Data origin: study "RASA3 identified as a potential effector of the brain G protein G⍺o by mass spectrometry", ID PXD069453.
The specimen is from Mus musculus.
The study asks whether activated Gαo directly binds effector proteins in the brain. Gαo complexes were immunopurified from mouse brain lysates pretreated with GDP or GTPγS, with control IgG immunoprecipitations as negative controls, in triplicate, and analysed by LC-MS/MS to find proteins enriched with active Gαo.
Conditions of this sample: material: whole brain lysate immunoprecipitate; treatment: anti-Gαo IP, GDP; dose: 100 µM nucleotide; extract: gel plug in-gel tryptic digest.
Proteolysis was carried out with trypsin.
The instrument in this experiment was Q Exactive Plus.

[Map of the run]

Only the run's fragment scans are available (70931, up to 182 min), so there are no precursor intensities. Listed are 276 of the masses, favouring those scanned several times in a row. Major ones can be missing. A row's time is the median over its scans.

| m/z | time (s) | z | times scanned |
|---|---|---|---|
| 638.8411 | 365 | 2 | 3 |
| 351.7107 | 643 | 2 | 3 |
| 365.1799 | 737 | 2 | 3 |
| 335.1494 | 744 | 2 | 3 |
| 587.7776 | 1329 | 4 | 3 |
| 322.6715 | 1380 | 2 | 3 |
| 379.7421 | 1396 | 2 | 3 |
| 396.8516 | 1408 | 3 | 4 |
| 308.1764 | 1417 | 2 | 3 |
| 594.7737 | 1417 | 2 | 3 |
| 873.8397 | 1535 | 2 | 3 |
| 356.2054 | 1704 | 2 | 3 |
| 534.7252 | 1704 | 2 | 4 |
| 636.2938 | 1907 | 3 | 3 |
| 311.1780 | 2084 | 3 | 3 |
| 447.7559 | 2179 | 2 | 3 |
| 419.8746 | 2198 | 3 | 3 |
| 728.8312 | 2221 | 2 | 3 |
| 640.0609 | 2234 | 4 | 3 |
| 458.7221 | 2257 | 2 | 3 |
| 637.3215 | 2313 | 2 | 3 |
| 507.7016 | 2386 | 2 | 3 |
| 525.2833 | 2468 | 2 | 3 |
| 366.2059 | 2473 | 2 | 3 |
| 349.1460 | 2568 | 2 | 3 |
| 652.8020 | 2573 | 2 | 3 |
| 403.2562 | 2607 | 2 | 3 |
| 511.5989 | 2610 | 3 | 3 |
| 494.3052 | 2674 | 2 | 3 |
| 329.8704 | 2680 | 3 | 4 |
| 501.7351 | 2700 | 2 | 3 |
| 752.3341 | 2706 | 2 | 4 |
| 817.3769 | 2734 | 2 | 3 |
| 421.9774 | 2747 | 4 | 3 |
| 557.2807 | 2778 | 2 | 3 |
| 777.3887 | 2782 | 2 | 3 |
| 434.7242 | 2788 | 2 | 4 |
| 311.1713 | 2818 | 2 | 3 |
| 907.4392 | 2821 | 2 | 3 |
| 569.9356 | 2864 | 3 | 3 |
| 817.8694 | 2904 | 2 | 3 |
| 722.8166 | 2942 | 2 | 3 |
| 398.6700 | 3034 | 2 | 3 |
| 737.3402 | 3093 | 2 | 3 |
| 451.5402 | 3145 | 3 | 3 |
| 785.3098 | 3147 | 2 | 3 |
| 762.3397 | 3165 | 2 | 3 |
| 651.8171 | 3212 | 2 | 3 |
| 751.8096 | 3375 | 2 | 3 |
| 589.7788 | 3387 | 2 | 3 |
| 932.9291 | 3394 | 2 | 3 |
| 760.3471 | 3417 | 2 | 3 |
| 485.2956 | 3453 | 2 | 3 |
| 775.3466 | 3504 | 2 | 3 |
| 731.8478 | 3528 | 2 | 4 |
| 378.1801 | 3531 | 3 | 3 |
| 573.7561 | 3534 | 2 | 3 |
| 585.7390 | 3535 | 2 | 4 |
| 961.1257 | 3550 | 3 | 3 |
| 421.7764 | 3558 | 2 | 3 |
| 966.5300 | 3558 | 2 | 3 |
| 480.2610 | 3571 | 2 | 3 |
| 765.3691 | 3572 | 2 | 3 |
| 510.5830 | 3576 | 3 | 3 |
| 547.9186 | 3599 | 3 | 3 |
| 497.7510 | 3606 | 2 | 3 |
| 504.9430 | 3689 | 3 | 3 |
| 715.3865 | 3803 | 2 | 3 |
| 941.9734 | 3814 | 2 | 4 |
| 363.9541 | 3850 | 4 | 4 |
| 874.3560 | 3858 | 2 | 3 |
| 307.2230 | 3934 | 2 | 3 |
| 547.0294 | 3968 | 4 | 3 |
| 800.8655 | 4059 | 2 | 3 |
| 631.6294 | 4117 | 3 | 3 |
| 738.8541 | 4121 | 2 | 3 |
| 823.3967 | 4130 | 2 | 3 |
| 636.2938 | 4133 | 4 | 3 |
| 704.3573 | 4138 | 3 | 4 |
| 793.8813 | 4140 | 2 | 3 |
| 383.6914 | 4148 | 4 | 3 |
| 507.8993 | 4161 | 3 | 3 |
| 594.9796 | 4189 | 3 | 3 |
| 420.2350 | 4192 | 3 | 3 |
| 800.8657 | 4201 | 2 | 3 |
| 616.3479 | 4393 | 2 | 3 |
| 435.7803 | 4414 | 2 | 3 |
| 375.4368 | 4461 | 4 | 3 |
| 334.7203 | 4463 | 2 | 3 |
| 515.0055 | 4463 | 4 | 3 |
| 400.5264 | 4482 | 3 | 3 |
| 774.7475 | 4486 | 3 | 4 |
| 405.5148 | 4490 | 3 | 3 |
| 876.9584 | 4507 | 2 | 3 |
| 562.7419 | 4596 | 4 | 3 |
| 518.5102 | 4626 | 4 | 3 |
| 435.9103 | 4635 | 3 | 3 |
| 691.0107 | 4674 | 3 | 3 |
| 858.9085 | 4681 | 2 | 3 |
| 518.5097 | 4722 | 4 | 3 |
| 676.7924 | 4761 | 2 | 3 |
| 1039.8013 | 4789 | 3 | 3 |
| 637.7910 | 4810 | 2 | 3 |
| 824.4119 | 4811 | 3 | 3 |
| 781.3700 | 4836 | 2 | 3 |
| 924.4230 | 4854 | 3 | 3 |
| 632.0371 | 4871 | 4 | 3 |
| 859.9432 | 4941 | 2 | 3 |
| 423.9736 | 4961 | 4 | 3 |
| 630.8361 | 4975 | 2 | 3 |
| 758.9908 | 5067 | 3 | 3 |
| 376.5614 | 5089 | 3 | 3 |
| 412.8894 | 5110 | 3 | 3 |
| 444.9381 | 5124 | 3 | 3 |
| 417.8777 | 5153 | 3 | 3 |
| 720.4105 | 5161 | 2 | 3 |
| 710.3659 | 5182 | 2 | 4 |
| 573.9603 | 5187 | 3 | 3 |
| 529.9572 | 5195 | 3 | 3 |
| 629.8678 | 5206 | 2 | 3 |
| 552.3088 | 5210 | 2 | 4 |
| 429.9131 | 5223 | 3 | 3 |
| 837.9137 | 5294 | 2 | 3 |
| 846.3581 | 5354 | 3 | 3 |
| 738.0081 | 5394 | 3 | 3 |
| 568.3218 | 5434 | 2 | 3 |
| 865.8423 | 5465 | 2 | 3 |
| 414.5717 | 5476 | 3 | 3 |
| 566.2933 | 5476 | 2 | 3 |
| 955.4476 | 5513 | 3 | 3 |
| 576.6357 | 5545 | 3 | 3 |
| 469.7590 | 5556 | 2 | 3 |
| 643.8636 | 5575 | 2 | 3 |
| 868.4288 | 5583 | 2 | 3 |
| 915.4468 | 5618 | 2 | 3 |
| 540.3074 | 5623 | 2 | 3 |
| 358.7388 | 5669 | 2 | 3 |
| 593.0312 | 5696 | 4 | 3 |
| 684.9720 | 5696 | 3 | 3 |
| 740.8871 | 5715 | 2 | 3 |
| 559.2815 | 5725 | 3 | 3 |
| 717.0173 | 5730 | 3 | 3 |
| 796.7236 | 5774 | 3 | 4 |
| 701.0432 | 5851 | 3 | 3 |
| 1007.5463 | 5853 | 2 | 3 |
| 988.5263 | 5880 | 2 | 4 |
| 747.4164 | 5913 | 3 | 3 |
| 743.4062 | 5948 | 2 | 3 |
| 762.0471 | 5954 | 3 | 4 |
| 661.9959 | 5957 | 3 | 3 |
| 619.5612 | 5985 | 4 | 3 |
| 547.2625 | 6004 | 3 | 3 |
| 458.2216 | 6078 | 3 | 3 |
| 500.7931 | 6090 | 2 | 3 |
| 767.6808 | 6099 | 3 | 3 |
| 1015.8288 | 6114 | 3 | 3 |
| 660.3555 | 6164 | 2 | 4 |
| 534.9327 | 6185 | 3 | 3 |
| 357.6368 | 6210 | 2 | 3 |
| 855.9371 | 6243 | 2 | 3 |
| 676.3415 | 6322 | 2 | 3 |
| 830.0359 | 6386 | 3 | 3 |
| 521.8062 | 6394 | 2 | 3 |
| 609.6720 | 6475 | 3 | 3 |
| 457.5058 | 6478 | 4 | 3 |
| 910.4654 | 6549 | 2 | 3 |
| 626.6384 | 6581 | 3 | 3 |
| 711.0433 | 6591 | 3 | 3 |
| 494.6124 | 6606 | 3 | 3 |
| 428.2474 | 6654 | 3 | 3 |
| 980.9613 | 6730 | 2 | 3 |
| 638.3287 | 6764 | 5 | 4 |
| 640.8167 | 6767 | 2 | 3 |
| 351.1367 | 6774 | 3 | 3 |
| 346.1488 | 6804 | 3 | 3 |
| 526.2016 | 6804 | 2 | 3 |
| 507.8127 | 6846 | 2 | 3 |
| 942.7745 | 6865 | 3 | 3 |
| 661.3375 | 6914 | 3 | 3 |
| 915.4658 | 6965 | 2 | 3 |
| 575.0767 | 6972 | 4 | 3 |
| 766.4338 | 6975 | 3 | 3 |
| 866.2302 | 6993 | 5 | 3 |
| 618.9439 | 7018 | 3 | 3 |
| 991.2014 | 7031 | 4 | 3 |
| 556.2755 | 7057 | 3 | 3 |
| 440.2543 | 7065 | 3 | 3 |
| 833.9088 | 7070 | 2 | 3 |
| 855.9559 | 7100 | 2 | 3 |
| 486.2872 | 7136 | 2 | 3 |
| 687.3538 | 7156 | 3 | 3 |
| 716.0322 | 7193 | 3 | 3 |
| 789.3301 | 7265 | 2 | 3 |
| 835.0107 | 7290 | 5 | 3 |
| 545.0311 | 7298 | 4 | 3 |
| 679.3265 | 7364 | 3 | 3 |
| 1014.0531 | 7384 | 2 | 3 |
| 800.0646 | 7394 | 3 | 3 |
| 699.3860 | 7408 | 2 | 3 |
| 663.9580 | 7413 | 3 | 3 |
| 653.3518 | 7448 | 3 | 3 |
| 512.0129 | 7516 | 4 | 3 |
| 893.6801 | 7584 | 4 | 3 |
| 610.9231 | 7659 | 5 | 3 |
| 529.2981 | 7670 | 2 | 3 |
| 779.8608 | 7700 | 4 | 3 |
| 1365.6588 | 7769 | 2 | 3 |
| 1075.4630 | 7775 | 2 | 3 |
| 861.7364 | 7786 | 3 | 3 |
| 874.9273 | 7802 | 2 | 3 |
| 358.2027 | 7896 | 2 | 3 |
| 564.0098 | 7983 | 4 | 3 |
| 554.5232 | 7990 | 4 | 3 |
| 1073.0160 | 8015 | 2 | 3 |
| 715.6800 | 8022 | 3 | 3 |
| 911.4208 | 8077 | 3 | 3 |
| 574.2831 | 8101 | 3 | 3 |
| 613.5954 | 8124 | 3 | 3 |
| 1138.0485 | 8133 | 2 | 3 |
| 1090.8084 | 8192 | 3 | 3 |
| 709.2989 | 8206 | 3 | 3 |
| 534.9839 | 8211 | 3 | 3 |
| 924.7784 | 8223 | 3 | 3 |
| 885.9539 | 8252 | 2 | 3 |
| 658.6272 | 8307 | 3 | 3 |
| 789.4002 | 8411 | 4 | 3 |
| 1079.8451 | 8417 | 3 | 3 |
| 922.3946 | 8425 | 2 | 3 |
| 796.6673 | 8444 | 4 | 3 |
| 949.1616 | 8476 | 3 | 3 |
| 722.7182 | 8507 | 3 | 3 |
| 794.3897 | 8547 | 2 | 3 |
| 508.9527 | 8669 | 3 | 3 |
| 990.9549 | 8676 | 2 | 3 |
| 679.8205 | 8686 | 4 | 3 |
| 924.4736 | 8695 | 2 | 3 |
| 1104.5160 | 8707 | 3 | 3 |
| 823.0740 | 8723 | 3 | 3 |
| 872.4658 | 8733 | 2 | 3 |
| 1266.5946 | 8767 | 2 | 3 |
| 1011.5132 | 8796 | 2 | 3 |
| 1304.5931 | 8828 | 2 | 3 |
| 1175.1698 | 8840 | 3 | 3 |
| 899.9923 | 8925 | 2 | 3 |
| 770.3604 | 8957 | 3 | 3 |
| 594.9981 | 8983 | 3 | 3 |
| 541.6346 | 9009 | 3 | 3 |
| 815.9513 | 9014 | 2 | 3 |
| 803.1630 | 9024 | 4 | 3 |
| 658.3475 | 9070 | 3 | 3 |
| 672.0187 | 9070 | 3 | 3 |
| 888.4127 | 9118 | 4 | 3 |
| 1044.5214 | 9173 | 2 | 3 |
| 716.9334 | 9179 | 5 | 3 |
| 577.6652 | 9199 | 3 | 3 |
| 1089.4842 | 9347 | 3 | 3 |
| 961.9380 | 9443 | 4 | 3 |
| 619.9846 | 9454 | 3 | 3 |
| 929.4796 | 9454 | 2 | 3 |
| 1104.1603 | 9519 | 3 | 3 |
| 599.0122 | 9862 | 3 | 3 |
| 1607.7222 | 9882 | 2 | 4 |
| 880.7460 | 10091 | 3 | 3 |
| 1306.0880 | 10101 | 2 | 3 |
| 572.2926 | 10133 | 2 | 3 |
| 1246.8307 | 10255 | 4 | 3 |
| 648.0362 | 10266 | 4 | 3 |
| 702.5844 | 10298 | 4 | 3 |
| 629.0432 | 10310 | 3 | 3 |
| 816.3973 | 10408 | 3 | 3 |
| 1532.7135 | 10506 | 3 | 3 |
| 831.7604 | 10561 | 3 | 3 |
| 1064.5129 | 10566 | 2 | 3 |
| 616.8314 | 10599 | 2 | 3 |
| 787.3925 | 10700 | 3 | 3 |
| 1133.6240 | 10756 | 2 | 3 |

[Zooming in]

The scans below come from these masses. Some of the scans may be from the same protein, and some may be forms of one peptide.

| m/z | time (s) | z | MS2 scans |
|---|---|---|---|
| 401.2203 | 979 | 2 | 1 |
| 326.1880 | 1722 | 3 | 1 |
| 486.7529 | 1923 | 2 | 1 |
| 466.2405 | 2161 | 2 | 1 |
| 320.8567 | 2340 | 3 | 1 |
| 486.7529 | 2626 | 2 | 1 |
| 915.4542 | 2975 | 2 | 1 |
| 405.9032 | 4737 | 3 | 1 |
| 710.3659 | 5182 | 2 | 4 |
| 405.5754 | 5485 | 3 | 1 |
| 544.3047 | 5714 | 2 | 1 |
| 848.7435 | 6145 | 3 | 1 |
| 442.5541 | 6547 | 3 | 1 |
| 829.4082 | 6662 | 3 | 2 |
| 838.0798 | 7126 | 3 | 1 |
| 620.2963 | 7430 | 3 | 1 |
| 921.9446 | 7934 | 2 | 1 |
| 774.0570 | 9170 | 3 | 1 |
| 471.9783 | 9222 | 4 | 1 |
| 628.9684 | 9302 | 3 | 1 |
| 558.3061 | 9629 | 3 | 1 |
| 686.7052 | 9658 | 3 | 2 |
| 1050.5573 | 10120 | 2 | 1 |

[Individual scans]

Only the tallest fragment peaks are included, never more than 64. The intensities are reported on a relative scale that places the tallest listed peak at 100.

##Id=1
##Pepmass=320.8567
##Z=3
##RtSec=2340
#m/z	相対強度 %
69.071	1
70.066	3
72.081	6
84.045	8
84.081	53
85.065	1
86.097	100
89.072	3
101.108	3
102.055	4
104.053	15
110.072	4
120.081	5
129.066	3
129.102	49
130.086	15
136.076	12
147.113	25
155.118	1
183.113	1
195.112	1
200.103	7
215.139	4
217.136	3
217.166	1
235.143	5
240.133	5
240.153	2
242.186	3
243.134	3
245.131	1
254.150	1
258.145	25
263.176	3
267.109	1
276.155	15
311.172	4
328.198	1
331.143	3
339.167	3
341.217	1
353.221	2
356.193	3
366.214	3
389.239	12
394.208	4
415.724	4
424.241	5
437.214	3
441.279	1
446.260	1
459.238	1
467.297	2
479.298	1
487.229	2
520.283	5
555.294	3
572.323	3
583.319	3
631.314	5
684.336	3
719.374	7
Fragment ions:
m/z 147.113: y1
m/z 276.155: y2
m/z 389.239: y3
m/z 520.283: y4
m/z 719.374: y6
m/z 424.241: y7 2+
m/z 242.186: b2
m/z 441.279: b4
m/z 572.323: b5
m/z 129.102: y1-H2O
m/z 130.086: y1-NH3
m/z 258.145: y2-H2O
m/z 631.314: y5-NH3
m/z 415.724: y7-NH3 2+
m/z 555.294: b5-NH3
m/z 200.103: internal-AQ
m/z 215.139: internal-IE-CO
m/z 217.136: internal-MI-CO
m/z 243.134: internal-IE
m/z 245.131: internal-MI
m/z 328.198: internal-KAQ
m/z 331.143: internal-AQM
m/z 459.238: internal-KAQM
m/z 84.045: imm E-H2O
m/z 84.081: imm K-NH3
m/z 86.097: imm L/I
m/z 101.108: imm K
m/z 102.055: imm E
m/z 104.053: imm M
Leading candidate: LKAQMIEK
Probability correct: 99%
From: Spectrin alpha chain, non-erythrocytic 1 (Sptan1, P16546)

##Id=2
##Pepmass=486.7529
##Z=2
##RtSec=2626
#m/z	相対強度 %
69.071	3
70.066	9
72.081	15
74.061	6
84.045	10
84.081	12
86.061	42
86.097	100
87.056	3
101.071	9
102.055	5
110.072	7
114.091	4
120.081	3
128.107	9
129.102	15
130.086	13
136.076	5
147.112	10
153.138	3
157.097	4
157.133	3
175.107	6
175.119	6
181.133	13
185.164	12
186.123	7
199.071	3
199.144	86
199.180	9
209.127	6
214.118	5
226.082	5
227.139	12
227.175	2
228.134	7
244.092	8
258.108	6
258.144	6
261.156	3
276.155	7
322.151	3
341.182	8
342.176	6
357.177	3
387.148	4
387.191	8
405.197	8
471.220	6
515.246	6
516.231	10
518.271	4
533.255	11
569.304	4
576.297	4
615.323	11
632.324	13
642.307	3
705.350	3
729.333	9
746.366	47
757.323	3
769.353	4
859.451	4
Fragment ions:
m/z 147.112: y1
m/z 276.155: y2
m/z 405.197: y3
m/z 533.255: y4
m/z 632.324: y5
m/z 746.366: y6
m/z 859.451: y7
m/z 227.139: b2
m/z 341.182: b3
m/z 129.102: y1-H2O
m/z 130.086: y1-NH3
m/z 258.144: y2-H2O
m/z 387.191: y3-H2O
m/z 515.246: y4-H2O
m/z 516.231: y4-NH3
m/z 729.333: y6-NH3
m/z 209.127: b2-H2O
m/z 86.061: a1
m/z 199.144: a2
m/z 186.123: internal-NV-CO
m/z 214.118: internal-NV
m/z 228.134: internal-IN
m/z 258.108: internal-QE
m/z 342.176: internal-NVQ
m/z 357.177: internal-VQE
m/z 387.148: internal-QEE
m/z 471.220: internal-NVQE
m/z 72.081: imm V
m/z 84.045: imm E-H2O
m/z 84.081: imm K-NH3
m/z 86.097: imm L/I
m/z 87.056: imm N
m/z 101.071: imm Q
m/z 102.055: imm E
Leading candidate: (ac)-AINVQEEK
Probability correct: 85%
From: Spectrin alpha chain, non-erythrocytic 1 (Sptan1, P16546)

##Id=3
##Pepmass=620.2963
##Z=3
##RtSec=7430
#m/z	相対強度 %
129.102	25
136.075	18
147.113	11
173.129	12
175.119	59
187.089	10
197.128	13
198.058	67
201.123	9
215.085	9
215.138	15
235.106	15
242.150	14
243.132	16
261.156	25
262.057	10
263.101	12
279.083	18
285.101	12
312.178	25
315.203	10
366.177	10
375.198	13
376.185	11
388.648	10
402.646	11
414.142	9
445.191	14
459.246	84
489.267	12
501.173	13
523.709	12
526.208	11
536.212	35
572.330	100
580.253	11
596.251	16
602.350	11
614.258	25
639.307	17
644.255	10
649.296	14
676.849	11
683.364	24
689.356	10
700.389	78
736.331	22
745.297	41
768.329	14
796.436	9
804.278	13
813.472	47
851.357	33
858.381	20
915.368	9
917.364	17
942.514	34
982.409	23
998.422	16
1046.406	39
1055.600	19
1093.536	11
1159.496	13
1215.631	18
Fragment ions:
m/z 175.119: y1
m/z 312.178: y2
m/z 459.246: y3
m/z 572.330: y4
m/z 700.389: y5
m/z 813.472: y6
m/z 942.514: y7
m/z 1055.600: y8
m/z 1215.631: y9
m/z 676.849: y10 2+
m/z 279.083: b2
m/z 644.255: b5
m/z 804.278: b6
m/z 402.646: b6 2+
m/z 917.364: b7
m/z 1046.406: b8
m/z 523.709: b8 2+
m/z 1159.496: b9
m/z 580.253: b9 2+
m/z 683.364: y5-NH3
m/z 215.085: b2-CH4SO
m/z 982.409: b8-CH4SO
m/z 215.138: internal-LE-CO
m/z 242.150: internal-LQ
m/z 243.132: internal-LE
m/z 366.177: internal-LDH
m/z 526.208: internal-LDHC(cam)
Leading candidate: MM(ox)LDHC(cam)LELQLFHR
Probability correct: 55%
Other candidates: M(ox)MLDHC(cam)LELQLFHR (45%)
The fragments leave the site open.
From: Spectrin alpha chain, non-erythrocytic 1 (Sptan1, P16546)

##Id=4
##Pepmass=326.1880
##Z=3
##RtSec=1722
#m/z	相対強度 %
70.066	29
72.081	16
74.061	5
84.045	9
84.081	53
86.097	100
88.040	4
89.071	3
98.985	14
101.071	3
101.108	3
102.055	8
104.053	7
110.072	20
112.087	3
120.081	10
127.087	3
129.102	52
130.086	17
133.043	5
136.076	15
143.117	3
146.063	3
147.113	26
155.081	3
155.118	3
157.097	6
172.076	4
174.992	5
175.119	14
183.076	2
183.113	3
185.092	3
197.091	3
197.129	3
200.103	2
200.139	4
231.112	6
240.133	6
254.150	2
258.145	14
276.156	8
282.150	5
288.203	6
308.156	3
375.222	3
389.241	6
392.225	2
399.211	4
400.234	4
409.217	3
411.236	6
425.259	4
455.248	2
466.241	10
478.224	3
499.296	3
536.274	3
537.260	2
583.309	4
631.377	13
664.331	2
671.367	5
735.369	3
Relative to scan 1, the neutral mass is about 15.99 Da heavier. The peaks in common include scan 1's y1, y2 and y3. Shifted by that mass: scan 1's y4 to 536.274, y6 to 735.369.
Fragment ions:
m/z 147.113: y1
m/z 74.061: y1 2+
m/z 276.156: y2
m/z 389.241: y3
m/z 536.274: y4
m/z 664.331: y5
m/z 735.369: y6
m/z 129.102: y1-H2O
m/z 130.086: y1-NH3
m/z 258.145: y2-H2O
m/z 671.367: y6-CH4SO
m/z 84.045: imm E-H2O
m/z 84.081: imm K-NH3
m/z 86.097: imm L/I
m/z 101.071: imm Q
m/z 101.108: imm K
m/z 102.055: imm E
m/z 104.053: imm M
Leading candidate: LKAQM(ox)IEK
Probability correct: 99%
From: Spectrin alpha chain, non-erythrocytic 1 (Sptan1, P16546)

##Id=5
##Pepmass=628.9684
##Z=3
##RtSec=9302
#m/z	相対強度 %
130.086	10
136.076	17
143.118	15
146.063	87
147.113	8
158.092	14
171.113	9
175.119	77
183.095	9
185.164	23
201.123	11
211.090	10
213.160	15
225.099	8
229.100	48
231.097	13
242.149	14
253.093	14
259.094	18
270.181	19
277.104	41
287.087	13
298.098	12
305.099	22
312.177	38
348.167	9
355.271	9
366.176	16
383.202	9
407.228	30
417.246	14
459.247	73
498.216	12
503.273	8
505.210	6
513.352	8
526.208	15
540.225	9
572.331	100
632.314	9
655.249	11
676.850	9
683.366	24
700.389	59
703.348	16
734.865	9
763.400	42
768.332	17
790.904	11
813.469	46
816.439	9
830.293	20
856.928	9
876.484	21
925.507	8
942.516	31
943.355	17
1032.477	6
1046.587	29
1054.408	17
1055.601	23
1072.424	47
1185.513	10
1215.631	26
Fragment ions:
m/z 175.119: y1
m/z 312.177: y2
m/z 459.247: y3
m/z 572.331: y4
m/z 700.389: y5
m/z 813.469: y6
m/z 942.516: y7
m/z 1055.601: y8
m/z 1215.631: y9
m/z 676.850: y10 2+
m/z 790.904: y12 2+
m/z 305.099: b2
m/z 830.293: b6
m/z 1072.424: b8
m/z 1185.513: b9
m/z 158.092: y1-NH3
m/z 683.366: y5-NH3
m/z 287.087: b2-H2O
m/z 1054.408: b8-H2O
m/z 277.104: a2
m/z 225.099: internal-DH-CO
m/z 242.149: internal-LQ
m/z 253.093: internal-DH
m/z 298.098: internal-HC(cam)
m/z 366.176: internal-LDH
m/z 526.208: internal-LDHC(cam)
m/z 540.225: internal-HC(cam)LE
Leading candidate: (+26)-MM(ox)LDHC(cam)LELQLFHR
Probability correct: 45%
Other candidates: (+26)-M(ox)MLDHC(cam)LELQLFHR (35%)
The fragments leave the site open.
From: Spectrin alpha chain, non-erythrocytic 1 (Sptan1, P16546)

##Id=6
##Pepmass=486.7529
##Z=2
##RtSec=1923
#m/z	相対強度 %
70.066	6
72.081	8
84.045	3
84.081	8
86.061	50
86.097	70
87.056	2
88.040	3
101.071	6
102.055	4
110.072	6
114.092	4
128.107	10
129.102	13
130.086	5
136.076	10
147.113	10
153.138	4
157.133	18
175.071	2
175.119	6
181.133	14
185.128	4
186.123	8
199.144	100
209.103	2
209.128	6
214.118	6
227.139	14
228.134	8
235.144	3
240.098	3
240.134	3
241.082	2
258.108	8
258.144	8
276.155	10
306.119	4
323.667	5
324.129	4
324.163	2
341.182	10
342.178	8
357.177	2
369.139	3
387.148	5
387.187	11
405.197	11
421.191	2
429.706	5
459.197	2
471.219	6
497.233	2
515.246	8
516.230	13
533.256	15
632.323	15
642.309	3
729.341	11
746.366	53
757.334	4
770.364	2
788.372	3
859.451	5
The same precursor as scan 2, but 12 min earlier. Recurring here: scan 2's b3, y1, y2, y3, y4, y5, y6 and y7.
Fragment ions:
m/z 147.113: y1
m/z 276.155: y2
m/z 405.197: y3
m/z 533.256: y4
m/z 632.323: y5
m/z 746.366: y6
m/z 859.451: y7
m/z 227.139: b2
m/z 341.182: b3
m/z 129.102: y1-H2O
m/z 130.086: y1-NH3
m/z 258.144: y2-H2O
m/z 387.187: y3-H2O
m/z 515.246: y4-H2O
m/z 516.230: y4-NH3
m/z 729.341: y6-NH3
m/z 209.128: b2-H2O
m/z 86.061: a1
m/z 199.144: a2
m/z 186.123: internal-NV-CO
m/z 214.118: internal-NV
m/z 228.134: internal-IN
m/z 240.098: internal-QE-H2O
m/z 258.108: internal-QE
m/z 342.178: internal-NVQ
m/z 357.177: internal-VQE
m/z 369.139: internal-QEE-H2O
m/z 387.148: internal-QEE
m/z 471.219: internal-NVQE
m/z 72.081: imm V
m/z 84.045: imm E-H2O
m/z 84.081: imm K-NH3
m/z 86.097: imm L/I
m/z 87.056: imm N
m/z 101.071: imm Q
m/z 102.055: imm E
Leading candidate: (ac)-AINVQEEK
Probability correct: 85%
From: Spectrin alpha chain, non-erythrocytic 1 (Sptan1, P16546)

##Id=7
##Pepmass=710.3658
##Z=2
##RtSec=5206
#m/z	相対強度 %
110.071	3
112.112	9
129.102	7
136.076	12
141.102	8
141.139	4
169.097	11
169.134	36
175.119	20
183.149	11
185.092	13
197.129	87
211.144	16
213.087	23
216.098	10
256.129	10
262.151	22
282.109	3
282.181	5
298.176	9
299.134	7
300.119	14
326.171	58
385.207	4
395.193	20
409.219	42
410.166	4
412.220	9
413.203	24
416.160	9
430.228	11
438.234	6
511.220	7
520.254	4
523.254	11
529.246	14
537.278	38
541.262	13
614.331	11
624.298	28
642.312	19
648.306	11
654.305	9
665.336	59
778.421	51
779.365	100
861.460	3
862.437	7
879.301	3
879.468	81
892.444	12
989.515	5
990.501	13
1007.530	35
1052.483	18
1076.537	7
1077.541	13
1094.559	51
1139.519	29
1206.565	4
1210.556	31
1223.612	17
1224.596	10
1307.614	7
Fragment ions:
m/z 175.119: y1
m/z 262.151: y2
m/z 409.219: y3
m/z 537.278: y4
m/z 665.336: y5
m/z 778.421: y6
m/z 879.468: y7
m/z 1007.530: y8
m/z 1094.559: y9
m/z 1223.612: y10
m/z 197.129: b2
m/z 326.171: b3
m/z 413.203: b4
m/z 541.262: b5
m/z 642.312: b6
m/z 520.254: y4-NH3
m/z 648.306: y5-NH3
m/z 861.460: y7-H2O
m/z 862.437: y7-NH3
m/z 989.515: y8-H2O
m/z 990.501: y8-NH3
m/z 1077.541: y9-NH3
m/z 1206.565: y10-NH3
m/z 395.193: b4-H2O
m/z 523.254: b5-H2O
m/z 624.298: b6-H2O
m/z 112.112: a1
m/z 169.134: a2
m/z 298.176: a3
m/z 385.207: a4
m/z 216.098: internal-SQ
m/z 430.228: internal-SQTL
Leading candidate: (+26)-LGESQTLQQFSR
Probability correct: 90%
From: Spectrin alpha chain, non-erythrocytic 1 (Sptan1, P16546)

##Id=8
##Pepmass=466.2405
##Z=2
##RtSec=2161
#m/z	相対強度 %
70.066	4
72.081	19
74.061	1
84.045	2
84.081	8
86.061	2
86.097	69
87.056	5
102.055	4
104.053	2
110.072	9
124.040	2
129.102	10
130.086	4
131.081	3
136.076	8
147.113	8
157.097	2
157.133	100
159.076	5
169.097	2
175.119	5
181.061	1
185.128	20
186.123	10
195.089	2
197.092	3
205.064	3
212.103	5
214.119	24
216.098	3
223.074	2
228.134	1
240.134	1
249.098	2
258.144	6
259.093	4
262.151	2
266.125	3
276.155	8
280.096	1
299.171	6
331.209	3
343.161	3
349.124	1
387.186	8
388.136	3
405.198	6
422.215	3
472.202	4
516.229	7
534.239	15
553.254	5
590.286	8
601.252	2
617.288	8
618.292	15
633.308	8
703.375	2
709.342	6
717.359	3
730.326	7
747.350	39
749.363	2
Relative to scan 2, this peptide measures about 41.02 Da lighter. The peaks in common include that scan's y1, y2 and y3.
Fragment ions:
m/z 147.113: y1
m/z 276.155: y2
m/z 405.198: y3
m/z 534.239: y4
m/z 633.308: y5
m/z 747.350: y6
m/z 185.128: b2
m/z 299.171: b3
m/z 129.102: y1-H2O
m/z 130.086: y1-NH3
m/z 258.144: y2-H2O
m/z 387.186: y3-H2O
m/z 516.229: y4-H2O
m/z 730.326: y6-NH3
m/z 157.133: a2
m/z 186.123: internal-NV-CO
m/z 214.119: internal-NV
m/z 228.134: internal-IN
m/z 259.093: internal-Q(deam)E
m/z 343.161: internal-NVQ(deam)
m/z 388.136: internal-Q(deam)EE
m/z 472.202: internal-NVQ(deam)E
m/z 72.081: imm V
m/z 84.045: imm E-H2O
m/z 84.081: imm K-NH3
m/z 86.097: imm L/I
m/z 87.056: imm N
m/z 102.055: imm E
Leading candidate: AINVQ(deam)EEK
Probability correct: 99%
From: Spectrin alpha chain, non-erythrocytic 1 (Sptan1, P16546)

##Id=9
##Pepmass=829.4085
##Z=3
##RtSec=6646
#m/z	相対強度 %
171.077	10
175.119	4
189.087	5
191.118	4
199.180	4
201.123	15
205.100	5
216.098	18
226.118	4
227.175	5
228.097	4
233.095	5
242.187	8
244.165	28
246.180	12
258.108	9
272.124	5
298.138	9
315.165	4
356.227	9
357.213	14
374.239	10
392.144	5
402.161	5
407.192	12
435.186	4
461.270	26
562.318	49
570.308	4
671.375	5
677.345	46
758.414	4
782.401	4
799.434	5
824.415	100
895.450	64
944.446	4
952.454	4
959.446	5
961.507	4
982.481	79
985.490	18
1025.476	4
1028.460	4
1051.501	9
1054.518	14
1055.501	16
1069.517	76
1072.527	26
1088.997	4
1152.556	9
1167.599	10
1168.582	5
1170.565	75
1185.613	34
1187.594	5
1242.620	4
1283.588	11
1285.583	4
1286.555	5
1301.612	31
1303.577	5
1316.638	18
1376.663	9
Fragment ions:
m/z 246.180: y2
m/z 374.239: y3
m/z 461.270: y4
m/z 562.318: y5
m/z 677.345: y6
m/z 824.415: y7
m/z 895.450: y8
m/z 982.481: y9
m/z 1069.517: y10
m/z 1170.565: y11
m/z 1301.612: y12
m/z 242.187: b2
m/z 357.213: b3
m/z 671.375: b6
m/z 799.434: b7
m/z 985.490: b9
m/z 1072.527: b10
m/z 1185.613: b11
m/z 1316.638: b12
m/z 356.227: y3-H2O
m/z 1051.501: y10-H2O
m/z 1152.556: y11-H2O
m/z 1283.588: y12-H2O
m/z 782.401: b7-NH3
m/z 1054.518: b10-H2O
m/z 1055.501: b10-NH3
m/z 1167.599: b11-H2O
m/z 1168.582: b11-NH3
m/z 171.077: internal-TS-H2O
m/z 189.087: internal-TS
m/z 201.123: internal-SL
m/z 205.100: internal-MT-CO
m/z 216.098: internal-SQ
m/z 233.095: internal-MT
m/z 315.165: internal-LNS
m/z 402.161: internal-SQAD
m/z 435.186: internal-AFDT
Leading candidate: LKDLNSQADSLMTSSAFDTSQVK
Probability correct: 99%
From: Spectrin alpha chain, non-erythrocytic 1 (Sptan1, P16546)

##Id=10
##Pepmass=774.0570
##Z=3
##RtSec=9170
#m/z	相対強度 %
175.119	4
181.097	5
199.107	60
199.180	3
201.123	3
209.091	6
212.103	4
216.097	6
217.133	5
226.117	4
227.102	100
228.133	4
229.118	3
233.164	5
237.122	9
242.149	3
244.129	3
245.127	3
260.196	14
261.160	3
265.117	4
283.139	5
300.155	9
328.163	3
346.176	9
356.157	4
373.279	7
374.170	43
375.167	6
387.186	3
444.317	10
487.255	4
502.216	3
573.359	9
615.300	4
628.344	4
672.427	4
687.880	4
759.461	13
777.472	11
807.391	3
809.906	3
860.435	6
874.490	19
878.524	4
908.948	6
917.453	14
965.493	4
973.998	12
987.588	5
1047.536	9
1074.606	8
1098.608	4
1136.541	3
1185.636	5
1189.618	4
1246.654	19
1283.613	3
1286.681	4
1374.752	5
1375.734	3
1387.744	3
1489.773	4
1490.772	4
Fragment ions:
m/z 260.196: y2
m/z 373.279: y3
m/z 444.317: y4
m/z 573.359: y5
m/z 672.427: y6
m/z 759.461: y7
m/z 874.490: y8
m/z 1074.606: y10
m/z 1189.618: y11
m/z 1246.654: y12
m/z 1374.752: y13
m/z 687.880: y13 2+
m/z 1489.773: y14
m/z 809.906: y15 2+
m/z 860.435: y16 2+
m/z 917.453: y17 2+
m/z 973.998: y18 2+
m/z 1047.536: y19 2+
m/z 227.102: b2
m/z 374.170: b3
m/z 487.255: b4
m/z 908.948: y17-NH3 2+
m/z 965.493: y18-NH3 2+
m/z 209.091: b2-H2O
m/z 356.157: b3-H2O
m/z 199.107: a2
m/z 346.176: a3
m/z 201.123: internal-SL
m/z 216.097: internal-NT
m/z 228.133: internal-LN
m/z 229.118: internal-LD
m/z 233.164: internal-FL-CO
m/z 244.129: internal-DK
m/z 261.160: internal-FL
m/z 300.155: internal-VEA
m/z 387.186: internal-SVEA
m/z 1490.772: y14 M+1
Leading candidate: (+26)-EAFLNTEDKGDSLDSVEALIK
Probability correct: 90%
From: Spectrin alpha chain, non-erythrocytic 1 (Sptan1, P16546)

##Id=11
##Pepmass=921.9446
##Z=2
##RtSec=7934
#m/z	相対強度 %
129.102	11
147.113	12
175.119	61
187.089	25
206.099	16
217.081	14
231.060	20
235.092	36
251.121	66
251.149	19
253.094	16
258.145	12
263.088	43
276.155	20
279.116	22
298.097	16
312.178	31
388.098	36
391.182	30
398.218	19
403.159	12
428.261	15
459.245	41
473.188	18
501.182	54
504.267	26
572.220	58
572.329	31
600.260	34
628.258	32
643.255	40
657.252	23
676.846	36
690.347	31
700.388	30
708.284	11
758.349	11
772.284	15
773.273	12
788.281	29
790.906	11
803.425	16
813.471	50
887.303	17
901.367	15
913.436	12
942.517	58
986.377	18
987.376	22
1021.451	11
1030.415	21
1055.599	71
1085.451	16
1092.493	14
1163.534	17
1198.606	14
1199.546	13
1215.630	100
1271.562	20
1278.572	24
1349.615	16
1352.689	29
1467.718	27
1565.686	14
Fragment ions:
m/z 175.119: y1
m/z 312.178: y2
m/z 459.245: y3
m/z 572.329: y4
m/z 700.388: y5
m/z 813.471: y6
m/z 942.517: y7
m/z 1055.599: y8
m/z 1215.630: y9
m/z 1352.689: y10
m/z 676.846: y10 2+
m/z 1467.718: y11
m/z 790.906: y12 2+
m/z 263.088: b2
m/z 628.258: b5
m/z 788.281: b6
m/z 901.367: b7
m/z 1030.415: b8
m/z 1271.562: b10
m/z 1198.606: y9-NH3
m/z 473.188: b4-H2O
m/z 235.092: a2
m/z 600.260: a5
m/z 913.436: prec-NH3 2+
m/z 253.094: internal-DH
m/z 298.097: internal-HC(cam)
m/z 398.218: internal-LFH
Leading candidate: MMLDHC(cam)LELQLFHR
Probability correct: 99%
From: Spectrin alpha chain, non-erythrocytic 1 (Sptan1, P16546)

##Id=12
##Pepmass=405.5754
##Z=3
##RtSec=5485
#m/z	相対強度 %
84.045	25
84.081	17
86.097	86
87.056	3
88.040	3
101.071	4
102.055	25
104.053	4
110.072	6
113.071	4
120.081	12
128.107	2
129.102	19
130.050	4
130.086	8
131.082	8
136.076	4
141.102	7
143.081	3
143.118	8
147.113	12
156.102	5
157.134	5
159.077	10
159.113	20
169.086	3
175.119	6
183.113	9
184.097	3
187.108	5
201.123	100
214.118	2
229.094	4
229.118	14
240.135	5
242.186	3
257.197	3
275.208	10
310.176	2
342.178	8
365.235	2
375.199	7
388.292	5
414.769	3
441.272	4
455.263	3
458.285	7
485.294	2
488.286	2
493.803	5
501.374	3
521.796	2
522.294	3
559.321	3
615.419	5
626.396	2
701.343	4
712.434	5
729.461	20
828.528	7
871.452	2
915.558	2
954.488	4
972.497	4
Fragment ions:
m/z 147.113: y1
m/z 275.208: y2
m/z 388.292: y3
m/z 501.374: y4
m/z 615.419: y5
m/z 729.461: y6
m/z 365.235: y6 2+
m/z 828.528: y7
m/z 414.769: y7 2+
m/z 915.558: y8
m/z 458.285: y8 2+
m/z 493.803: y9 2+
m/z 229.118: b2
m/z 129.102: y1-H2O
m/z 130.086: y1-NH3
m/z 257.197: y2-H2O
m/z 712.434: y6-NH3
m/z 485.294: y9-NH3 2+
m/z 88.040: a1
m/z 201.123: a2
m/z 131.082: internal-AS-CO
m/z 159.077: internal-AS
m/z 159.113: internal-SV-CO
m/z 187.108: internal-SV
m/z 214.118: internal-VN
m/z 229.094: internal-NN
m/z 242.186: internal-LK
m/z 342.178: internal-NNL
m/z 455.263: internal-NNLL
m/z 84.081: imm K-NH3
m/z 86.097: imm L/I
m/z 87.056: imm N
Leading candidate: DLASVNNLLKK
Probability correct: 99%
From: Spectrin alpha chain, non-erythrocytic 1 (Sptan1, P16546)

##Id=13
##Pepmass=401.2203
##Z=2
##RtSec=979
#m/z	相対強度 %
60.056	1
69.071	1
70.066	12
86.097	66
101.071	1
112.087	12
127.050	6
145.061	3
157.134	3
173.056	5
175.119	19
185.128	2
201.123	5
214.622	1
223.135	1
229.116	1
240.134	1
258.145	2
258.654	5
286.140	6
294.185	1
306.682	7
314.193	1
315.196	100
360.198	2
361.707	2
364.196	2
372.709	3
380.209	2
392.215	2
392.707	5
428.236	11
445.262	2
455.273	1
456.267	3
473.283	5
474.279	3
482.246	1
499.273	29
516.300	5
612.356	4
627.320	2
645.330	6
Fragment ions:
m/z 175.119: y1
m/z 445.262: y3
m/z 516.300: y4
m/z 258.654: y4 2+
m/z 315.196: y5 2+
m/z 372.709: y6 2+
m/z 173.056: b2
m/z 286.140: b3
m/z 627.320: b6
m/z 314.193: y2-NH3
m/z 428.236: y3-NH3
m/z 499.273: y4-NH3
m/z 612.356: y5-NH3
m/z 306.682: y5-NH3 2+
m/z 364.196: y6-NH3 2+
m/z 145.061: a2
m/z 258.145: a3
m/z 392.215: prec-H2O 2+
m/z 392.707: prec-NH3 2+
m/z 157.134: internal-IA-CO
m/z 185.128: internal-IA
m/z 201.123: internal-DI-CO
m/z 229.116: internal-DI
m/z 455.273: internal-IANR
m/z 86.097: imm L/I
m/z 112.087: imm R-NH3
Leading candidate: GDIANRR
Probability correct: 99%
From: Spectrin alpha chain, non-erythrocytic 1 (Sptan1, P16546)

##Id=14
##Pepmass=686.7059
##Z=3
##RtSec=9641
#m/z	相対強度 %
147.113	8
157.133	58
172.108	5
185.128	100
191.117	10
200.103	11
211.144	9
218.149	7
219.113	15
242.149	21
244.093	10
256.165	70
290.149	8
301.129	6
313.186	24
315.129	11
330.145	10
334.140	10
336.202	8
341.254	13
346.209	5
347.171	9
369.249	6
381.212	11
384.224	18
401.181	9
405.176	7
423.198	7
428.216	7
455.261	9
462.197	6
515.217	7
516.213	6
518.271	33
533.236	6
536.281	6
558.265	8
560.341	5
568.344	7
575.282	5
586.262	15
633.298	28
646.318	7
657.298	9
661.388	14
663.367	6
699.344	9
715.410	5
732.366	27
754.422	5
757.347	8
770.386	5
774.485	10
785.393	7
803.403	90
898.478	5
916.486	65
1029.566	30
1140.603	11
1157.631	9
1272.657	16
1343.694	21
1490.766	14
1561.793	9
Fragment ions:
m/z 147.113: y1
m/z 218.149: y2
m/z 381.212: y3
m/z 518.271: y4
m/z 633.298: y5
m/z 732.366: y6
m/z 803.403: y7
m/z 916.486: y8
m/z 1029.566: y9
m/z 1157.631: y10
m/z 1272.657: y11
m/z 1343.694: y12
m/z 1490.766: y13
m/z 1561.793: y14
m/z 185.128: b2
m/z 256.165: b3
m/z 369.249: b4
m/z 568.344: b6
m/z 715.410: b7
m/z 785.393: y7-H2O
m/z 898.478: y8-H2O
m/z 1140.603: y10-NH3
m/z 157.133: a2
m/z 341.254: a4
m/z 172.108: internal-QA-CO
m/z 191.117: internal-AF-CO
m/z 200.103: internal-QA
m/z 219.113: internal-AF
m/z 242.149: internal-LQ
m/z 244.093: internal-DQ
m/z 290.149: internal-AFA
m/z 301.129: internal-HY
m/z 313.186: internal-ALQ
m/z 315.129: internal-ADQ
m/z 334.140: internal-FAD
m/z 347.171: internal-QAF
m/z 384.224: internal-AALQ
m/z 405.176: internal-AFAD
m/z 423.198: internal-AVDH
m/z 428.216: internal-ADQL
m/z 462.197: internal-FADQ
Leading candidate: IAALQAFADQLIAVDHYAK
Probability correct: 99%
From: Spectrin alpha chain, non-erythrocytic 1 (Sptan1, P16546)
Probably mixed in: VVHLLNDQHLGVVTAATSLITTLAQK (4+), giving b3 336.202, y3 346.209, y5 560.341, y6 661.388

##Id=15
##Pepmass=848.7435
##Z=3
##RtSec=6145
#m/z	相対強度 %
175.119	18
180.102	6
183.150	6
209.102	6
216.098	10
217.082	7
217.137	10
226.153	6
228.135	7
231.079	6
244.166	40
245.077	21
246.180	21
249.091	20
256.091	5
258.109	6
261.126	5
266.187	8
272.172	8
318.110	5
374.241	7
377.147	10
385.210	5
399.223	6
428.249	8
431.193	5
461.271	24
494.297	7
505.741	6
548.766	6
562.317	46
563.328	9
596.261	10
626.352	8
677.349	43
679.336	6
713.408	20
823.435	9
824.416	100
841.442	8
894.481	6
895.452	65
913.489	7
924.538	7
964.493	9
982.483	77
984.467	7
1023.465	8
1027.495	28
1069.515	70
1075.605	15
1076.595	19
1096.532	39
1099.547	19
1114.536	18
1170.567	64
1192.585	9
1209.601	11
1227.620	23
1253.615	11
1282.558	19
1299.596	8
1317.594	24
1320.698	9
Compared with scan 9, the neutral mass is about 58.01 Da heavier. Recurring here: that scan's y4, y5, y6, y7, y8, y9, y10 and y11.
Fragment ions:
m/z 246.180: y2
m/z 374.241: y3
m/z 461.271: y4
m/z 562.317: y5
m/z 677.349: y6
m/z 824.416: y7
m/z 895.452: y8
m/z 982.483: y9
m/z 1069.515: y10
m/z 1170.567: y11
m/z 1317.594: y12
m/z 399.223: b3
m/z 626.352: b5
m/z 841.442: b7
m/z 1027.495: b9
m/z 1114.536: b10
m/z 1227.620: b11
m/z 1299.596: y12-H2O
m/z 266.187: b2-H2O
m/z 494.297: b4-H2O
m/z 823.435: b7-H2O
m/z 505.741: b9-NH3 2+
m/z 1096.532: b10-H2O
m/z 548.766: b10-H2O 2+
m/z 1209.601: b11-H2O
m/z 216.098: internal-SQ
m/z 217.082: internal-DT
m/z 228.135: internal-LN
m/z 231.079: internal-M(ox)T-H2O
m/z 249.091: internal-M(ox)T
m/z 261.126: internal-LM(ox)
Leading candidate: (ac)-LKDLNSQADSLM(ox)TSSAFDTSQVK
Probability correct: 75%
From: Spectrin alpha chain, non-erythrocytic 1 (Sptan1, P16546), if the peptide is right

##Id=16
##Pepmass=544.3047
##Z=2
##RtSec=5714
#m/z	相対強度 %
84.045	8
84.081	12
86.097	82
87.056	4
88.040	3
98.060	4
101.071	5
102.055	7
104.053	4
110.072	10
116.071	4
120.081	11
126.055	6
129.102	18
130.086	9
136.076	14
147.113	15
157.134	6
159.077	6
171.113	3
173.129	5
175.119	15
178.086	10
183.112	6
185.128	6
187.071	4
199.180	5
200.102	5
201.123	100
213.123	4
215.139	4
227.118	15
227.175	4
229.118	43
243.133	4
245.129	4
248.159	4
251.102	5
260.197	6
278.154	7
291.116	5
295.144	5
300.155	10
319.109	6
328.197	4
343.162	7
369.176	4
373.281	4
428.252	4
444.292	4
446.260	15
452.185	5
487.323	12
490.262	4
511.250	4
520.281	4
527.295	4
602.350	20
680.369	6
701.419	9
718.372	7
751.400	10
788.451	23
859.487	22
Relative to scan 12, the neutral mass is about 127.11 Da lighter. The peaks in common include that scan's b2 and y1. Moved by the same mass: that scan's y6 to 602.350 (y5 here), y7 to 701.419 (y6 here), y8 to 788.451 (y7 here).
Fragment ions:
m/z 147.113: y1
m/z 260.197: y2
m/z 373.281: y3
m/z 487.323: y4
m/z 602.350: y5
m/z 701.419: y6
m/z 788.451: y7
m/z 859.487: y8
m/z 229.118: b2
m/z 300.155: b3
m/z 129.102: y1-H2O
m/z 130.086: y1-NH3
m/z 369.176: b4-H2O
m/z 88.040: a1
m/z 201.123: a2
m/z 157.134: internal-LA-CO
m/z 159.077: internal-AS
m/z 185.128: internal-LA
m/z 199.180: internal-LL-CO
m/z 227.175: internal-LL
m/z 343.162: internal-N(deam)NL
m/z 84.081: imm K-NH3
m/z 86.097: imm L/I
m/z 87.056: imm N
Leading candidate: DLASVN(deam)NLLK
Probability correct: 95%
From: Spectrin alpha chain, non-erythrocytic 1 (Sptan1, P16546)

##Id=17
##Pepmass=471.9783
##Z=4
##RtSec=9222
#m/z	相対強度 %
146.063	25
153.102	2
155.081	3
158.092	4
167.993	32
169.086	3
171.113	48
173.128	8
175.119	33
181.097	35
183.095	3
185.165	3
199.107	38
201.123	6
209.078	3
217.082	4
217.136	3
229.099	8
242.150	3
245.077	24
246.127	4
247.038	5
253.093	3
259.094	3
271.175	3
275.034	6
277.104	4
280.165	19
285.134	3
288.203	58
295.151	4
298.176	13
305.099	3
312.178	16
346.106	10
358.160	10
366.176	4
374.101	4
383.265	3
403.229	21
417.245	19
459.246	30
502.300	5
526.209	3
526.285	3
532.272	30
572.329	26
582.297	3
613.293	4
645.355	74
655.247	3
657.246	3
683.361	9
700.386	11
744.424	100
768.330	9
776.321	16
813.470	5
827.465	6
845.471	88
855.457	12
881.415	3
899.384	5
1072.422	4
Compared with scan 11, the neutral mass is about 42.01 Da heavier. The peaks in common include that scan's y1, y2, y3, y4, y5 and y6. Moved by the same mass: that scan's b2 to 305.099, b8 to 1072.422.
Fragment ions:
m/z 175.119: y1
m/z 312.178: y2
m/z 459.246: y3
m/z 572.329: y4
m/z 700.386: y5
m/z 813.470: y6
m/z 305.099: b2
m/z 1072.422: b8
m/z 158.092: y1-NH3
m/z 295.151: y2-NH3
m/z 683.361: y5-NH3
m/z 277.104: a2
Leading candidate: (+26)-MM(ox)LDHC(cam)LELQLFHR
Probability correct: 55%
Other candidates: (+26)-M(ox)MLDHC(cam)LELQLFHR (35%)
The fragments leave the site open.
From: Spectrin alpha chain, non-erythrocytic 1 (Sptan1, P16546)

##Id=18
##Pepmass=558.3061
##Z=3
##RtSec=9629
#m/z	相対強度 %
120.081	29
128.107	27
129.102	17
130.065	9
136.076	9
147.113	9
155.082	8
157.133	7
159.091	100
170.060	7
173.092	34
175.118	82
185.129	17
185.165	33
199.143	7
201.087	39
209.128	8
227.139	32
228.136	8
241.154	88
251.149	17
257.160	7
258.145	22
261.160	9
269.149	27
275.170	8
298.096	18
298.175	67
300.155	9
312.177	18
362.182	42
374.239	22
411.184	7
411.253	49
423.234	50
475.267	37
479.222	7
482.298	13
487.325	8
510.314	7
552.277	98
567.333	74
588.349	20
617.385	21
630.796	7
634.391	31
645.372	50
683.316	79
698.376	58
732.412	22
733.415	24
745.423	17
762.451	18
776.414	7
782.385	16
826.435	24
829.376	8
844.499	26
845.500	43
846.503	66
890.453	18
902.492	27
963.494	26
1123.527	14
Fragment ions:
m/z 147.113: y1
m/z 275.170: y2
m/z 374.239: y3
m/z 487.325: y4
m/z 634.391: y5
m/z 762.451: y6
m/z 227.139: b2
m/z 298.175: b3
m/z 482.298: b5
m/z 129.102: y1-H2O
m/z 257.160: y2-H2O
m/z 258.145: y2-NH3
m/z 745.423: y6-NH3
m/z 209.128: b2-H2O
m/z 128.107: a1
m/z 199.143: a2
m/z 300.155: internal-LAD
m/z 120.081: imm F
m/z 159.091: imm W
Leading candidate: (ac)-LAALADQWQFLVQK
Probability correct: 85%
From: Spectrin alpha chain, non-erythrocytic 1 (Sptan1, P16546)

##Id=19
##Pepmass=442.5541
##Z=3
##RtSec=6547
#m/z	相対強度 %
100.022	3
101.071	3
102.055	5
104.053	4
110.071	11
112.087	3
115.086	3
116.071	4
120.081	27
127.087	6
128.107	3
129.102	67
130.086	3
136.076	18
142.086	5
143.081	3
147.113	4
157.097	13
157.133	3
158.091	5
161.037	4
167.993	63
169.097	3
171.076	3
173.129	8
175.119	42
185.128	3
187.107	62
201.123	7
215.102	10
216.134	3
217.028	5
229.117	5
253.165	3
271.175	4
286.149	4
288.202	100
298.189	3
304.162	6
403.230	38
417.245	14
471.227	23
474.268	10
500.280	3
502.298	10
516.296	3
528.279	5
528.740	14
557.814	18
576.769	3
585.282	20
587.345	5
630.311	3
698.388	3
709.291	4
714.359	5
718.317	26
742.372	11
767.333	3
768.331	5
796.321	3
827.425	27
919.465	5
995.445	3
Fragment ions:
m/z 175.119: y1
m/z 304.162: y2
m/z 417.245: y3
m/z 919.465: y8
m/z 528.740: y9 2+
m/z 585.282: y10 2+
m/z 157.097: b2
m/z 709.291: b7
m/z 796.321: b8
m/z 158.091: y1-NH3
m/z 286.149: y2-H2O
m/z 576.769: y10-NH3 2+
m/z 129.102: a2
m/z 768.331: a8
m/z 102.055: imm E
m/z 104.053: imm M
m/z 112.087: imm R-NH3
Leading candidate: GVIDMGNSLIER plus a sodium ion in place of a proton (+21.982 Da), site not determined
Probability correct: 90%
From: Spectrin alpha chain, non-erythrocytic 1 (Sptan1, P16546)

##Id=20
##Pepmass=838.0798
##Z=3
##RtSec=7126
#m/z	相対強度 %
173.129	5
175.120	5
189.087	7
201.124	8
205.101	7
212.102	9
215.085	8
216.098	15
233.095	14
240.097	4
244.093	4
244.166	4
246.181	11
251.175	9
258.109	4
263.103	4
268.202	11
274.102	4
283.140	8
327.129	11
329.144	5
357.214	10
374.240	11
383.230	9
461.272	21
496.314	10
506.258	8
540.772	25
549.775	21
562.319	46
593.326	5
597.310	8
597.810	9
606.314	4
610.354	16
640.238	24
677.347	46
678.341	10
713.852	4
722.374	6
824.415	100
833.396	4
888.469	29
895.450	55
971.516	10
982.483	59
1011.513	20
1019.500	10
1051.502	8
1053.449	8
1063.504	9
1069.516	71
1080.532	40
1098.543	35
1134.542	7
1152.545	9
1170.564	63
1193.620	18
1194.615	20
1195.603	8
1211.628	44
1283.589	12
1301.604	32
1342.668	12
Compared with scan 9, the neutral mass is about 26.01 Da heavier. The peaks in common include scan 9's y5, y6, y7, y8, y9, y10, y11 and y12. Moved by the same mass: scan 9's b2 to 268.202, b3 to 383.230, b9 to 1011.513, b10 to 1098.543, b11 to 1211.628.
Fragment ions:
m/z 246.181: y2
m/z 374.240: y3
m/z 461.272: y4
m/z 562.319: y5
m/z 677.347: y6
m/z 824.415: y7
m/z 895.450: y8
m/z 982.483: y9
m/z 1069.516: y10
m/z 1170.564: y11
m/z 1301.604: y12
m/z 268.202: b2
m/z 383.230: b3
m/z 496.314: b4
m/z 610.354: b5
m/z 1011.513: b9
m/z 506.258: b9 2+
m/z 1098.543: b10
m/z 549.775: b10 2+
m/z 1211.628: b11
m/z 606.314: b11 2+
m/z 1342.668: b12
m/z 357.214: y3-NH3
m/z 1051.502: y10-H2O
m/z 1152.545: y11-H2O
m/z 1283.589: y12-H2O
m/z 251.175: b2-NH3
m/z 593.326: b5-NH3
m/z 1080.532: b10-H2O
m/z 540.772: b10-H2O 2+
m/z 1193.620: b11-H2O
m/z 597.310: b11-H2O 2+
m/z 597.810: b11-NH3 2+
m/z 713.852: b13-NH3 2+
m/z 173.129: internal-SL-CO
m/z 189.087: internal-TS
m/z 201.124: internal-SL
m/z 205.101: internal-MT-CO
m/z 215.085: internal-MT-H2O
m/z 216.098: internal-SQ
m/z 233.095: internal-MT
m/z 263.103: internal-FD
m/z 274.102: internal-ADS
m/z 1194.615: b11-H2O M+1
Leading candidate: (+26)-LKDLNSQADSLMTSSAFDTSQVK
Probability correct: 75%
From: Spectrin alpha chain, non-erythrocytic 1 (Sptan1, P16546), if the peptide is right

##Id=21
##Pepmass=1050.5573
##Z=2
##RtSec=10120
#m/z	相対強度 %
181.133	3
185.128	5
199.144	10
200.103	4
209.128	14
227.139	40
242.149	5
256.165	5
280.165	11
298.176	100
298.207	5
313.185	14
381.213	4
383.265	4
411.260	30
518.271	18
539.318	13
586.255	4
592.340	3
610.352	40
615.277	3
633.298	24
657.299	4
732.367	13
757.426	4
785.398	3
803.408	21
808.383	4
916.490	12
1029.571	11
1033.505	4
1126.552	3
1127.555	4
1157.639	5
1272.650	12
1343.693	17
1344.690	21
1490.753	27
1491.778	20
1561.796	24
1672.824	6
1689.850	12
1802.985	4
Relative to scan 14, the neutral mass is about 42.00 Da heavier. Shared peaks include scan 14's y7, y8, y9, y10, y11, y12, y13 and y14. Moved by the same mass: that scan's b2 to 227.139, b3 to 298.176, b4 to 411.260, b6 to 610.352, b7 to 757.426.
Fragment ions:
m/z 381.213: y3
m/z 518.271: y4
m/z 633.298: y5
m/z 732.367: y6
m/z 803.408: y7
m/z 916.490: y8
m/z 1029.571: y9
m/z 1157.639: y10
m/z 1272.650: y11
m/z 1343.693: y12
m/z 1490.753: y13
m/z 1561.796: y14
m/z 1689.850: y15
m/z 227.139: b2
m/z 298.176: b3
m/z 411.260: b4
m/z 539.318: b5
m/z 610.352: b6
m/z 757.426: b7
m/z 785.398: y7-H2O
m/z 1672.824: y15-NH3
m/z 209.128: b2-H2O
m/z 280.165: b3-H2O
m/z 592.340: b6-H2O
m/z 199.144: a2
m/z 383.265: a4
m/z 185.128: internal-AL
m/z 200.103: internal-QA
m/z 242.149: internal-LQ
m/z 256.165: internal-AAL
m/z 313.185: internal-ALQ
m/z 1344.690: y12 M+1
Leading candidate: (ac)-IAALQAFADQLIAVDHYAK
Probability correct: 90%
From: Spectrin alpha chain, non-erythrocytic 1 (Sptan1, P16546)

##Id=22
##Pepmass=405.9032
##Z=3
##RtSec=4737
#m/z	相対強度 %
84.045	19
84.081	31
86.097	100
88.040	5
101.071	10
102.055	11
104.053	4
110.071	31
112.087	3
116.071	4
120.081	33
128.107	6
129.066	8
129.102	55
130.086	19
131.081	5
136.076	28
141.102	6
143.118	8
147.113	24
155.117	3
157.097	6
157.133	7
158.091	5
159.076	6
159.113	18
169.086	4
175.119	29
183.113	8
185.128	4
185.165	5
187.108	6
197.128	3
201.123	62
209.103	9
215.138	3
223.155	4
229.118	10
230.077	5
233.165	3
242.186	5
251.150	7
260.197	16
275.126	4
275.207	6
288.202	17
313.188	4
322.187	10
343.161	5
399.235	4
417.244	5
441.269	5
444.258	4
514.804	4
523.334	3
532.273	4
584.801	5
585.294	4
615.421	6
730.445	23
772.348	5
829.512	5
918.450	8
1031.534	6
Compared with scan 12, this peptide measures about 0.98 Da heavier. The peaks in common include that scan's b2, y1, y2 and y5. Moved by the same mass: that scan's y6 to 730.445, y7 to 829.512.
Fragment ions:
m/z 147.113: y1
m/z 275.207: y2
m/z 615.421: y5
m/z 730.445: y6
m/z 829.512: y7
m/z 229.118: b2
m/z 129.102: y1-H2O
m/z 130.086: y1-NH3
m/z 88.040: a1
m/z 201.123: a2
m/z 343.161: internal-N(deam)NL
m/z 84.081: imm K-NH3
m/z 86.097: imm L/I
Leading candidate: DLASVN(deam)NLLKK
Probability correct: 95%
From: Spectrin alpha chain, non-erythrocytic 1 (Sptan1, P16546)

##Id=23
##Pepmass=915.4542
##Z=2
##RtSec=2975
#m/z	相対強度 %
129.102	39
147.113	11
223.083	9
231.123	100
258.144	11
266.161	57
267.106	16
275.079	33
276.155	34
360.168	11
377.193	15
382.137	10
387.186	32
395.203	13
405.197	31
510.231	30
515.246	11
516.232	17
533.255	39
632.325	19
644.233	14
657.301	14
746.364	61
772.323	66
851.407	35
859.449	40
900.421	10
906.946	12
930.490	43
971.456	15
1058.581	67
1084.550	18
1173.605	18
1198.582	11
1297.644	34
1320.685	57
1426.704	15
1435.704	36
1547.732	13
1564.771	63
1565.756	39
Compared with scan 2, the neutral mass is about 857.40 Da heavier. Shared peaks include that scan's y1, y2, y3, y4, y5, y6 and y7. Moved by the same mass: that scan's b2 to 1084.550 (b9 here), b3 to 1198.582 (b10 here).
Fragment ions:
m/z 147.113: y1
m/z 276.155: y2
m/z 405.197: y3
m/z 533.255: y4
m/z 632.325: y5
m/z 746.364: y6
m/z 859.449: y7
m/z 930.490: y8
m/z 1058.581: y9
m/z 1173.605: y10
m/z 1320.685: y11
m/z 1435.704: y12
m/z 851.407: y14 2+
m/z 266.161: b2
m/z 395.203: b3
m/z 510.231: b4
m/z 657.301: b5
m/z 772.323: b6
m/z 900.421: b7
m/z 971.456: b8
m/z 1084.550: b9
m/z 1198.582: b10
m/z 1297.644: b11
m/z 129.102: y1-H2O
m/z 258.144: y2-H2O
m/z 387.186: y3-H2O
m/z 515.246: y4-H2O
m/z 516.232: y4-NH3
m/z 1547.732: y13-NH3
m/z 377.193: b3-H2O
m/z 906.946: prec-NH3 2+
m/z 267.106: internal-HE
m/z 382.137: internal-HED
Leading candidate: KHEDFDKAINVQEEK
Probability correct: 99%
From: Spectrin alpha chain, non-erythrocytic 1 (Sptan1, P16546)

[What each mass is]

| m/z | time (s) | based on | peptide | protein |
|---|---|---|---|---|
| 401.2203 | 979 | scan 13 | GDIANRR | Sptan1 |
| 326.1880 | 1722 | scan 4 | LKAQM(ox)IEK | Sptan1 |
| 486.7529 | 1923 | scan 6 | (ac)-AINVQEEK | Sptan1 |
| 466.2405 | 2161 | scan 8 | AINVQ(deam)EEK | Sptan1 |
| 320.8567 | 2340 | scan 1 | LKAQMIEK | Sptan1 |
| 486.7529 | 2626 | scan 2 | (ac)-AINVQEEK | Sptan1 |
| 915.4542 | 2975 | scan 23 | KHEDFDKAINVQEEK | Sptan1 |
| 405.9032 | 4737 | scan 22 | DLASVN(deam)NLLKK | Sptan1 |
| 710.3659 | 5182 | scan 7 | (+26)-LGESQTLQQFSR | Sptan1 |
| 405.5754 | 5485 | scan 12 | DLASVNNLLKK | Sptan1 |
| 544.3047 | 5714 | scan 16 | DLASVN(deam)NLLK | Sptan1 |
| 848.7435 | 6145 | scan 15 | (ac)-LKDLNSQADSLM(ox)TSSAFDTSQVK (uncertain) | Sptan1, if the peptide is right |
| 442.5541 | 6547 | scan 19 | GVIDMGNSLIER, carrying a sodium ion in place of a proton (+21.982 Da) at an undetermined site | Sptan1 |
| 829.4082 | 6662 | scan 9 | LKDLNSQADSLMTSSAFDTSQVK | Sptan1 |
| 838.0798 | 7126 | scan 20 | (+26)-LKDLNSQADSLMTSSAFDTSQVK (uncertain) | Sptan1, if the peptide is right |
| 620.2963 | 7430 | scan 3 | MM(ox)LDHC(cam)LELQLFHR (site uncertain) | Sptan1 |
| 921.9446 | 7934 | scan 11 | MMLDHC(cam)LELQLFHR | Sptan1 |
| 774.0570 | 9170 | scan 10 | (+26)-EAFLNTEDKGDSLDSVEALIK | Sptan1 |
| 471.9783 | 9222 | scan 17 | (+26)-MM(ox)LDHC(cam)LELQLFHR (site uncertain) | Sptan1 |
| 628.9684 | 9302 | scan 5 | (+26)-MM(ox)LDHC(cam)LELQLFHR (site uncertain) | Sptan1 |
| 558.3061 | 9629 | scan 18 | (ac)-LAALADQWQFLVQK | Sptan1 |
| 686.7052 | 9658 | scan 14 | IAALQAFADQLIAVDHYAK | Sptan1 |
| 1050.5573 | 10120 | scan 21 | (ac)-IAALQAFADQLIAVDHYAK | Sptan1 |

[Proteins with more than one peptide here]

- Scans 1, 2, 3, 4, 5, 6, 7, 8, 9, 10, 11, 12, 13, 14, 16, 17, 18, 19, 21, 22 and 23: 13 peptides of Spectrin alpha chain, non-erythrocytic 1 (Sptan1, P16546). These scans cover residues 1439-1452, 1465-1526, 1536-1543, 1547-1558, 1608-1619, 1633-1646, 1689-1699 and 1714-1736 of its 2472 residues. Scans 15 and 20 may belong here too.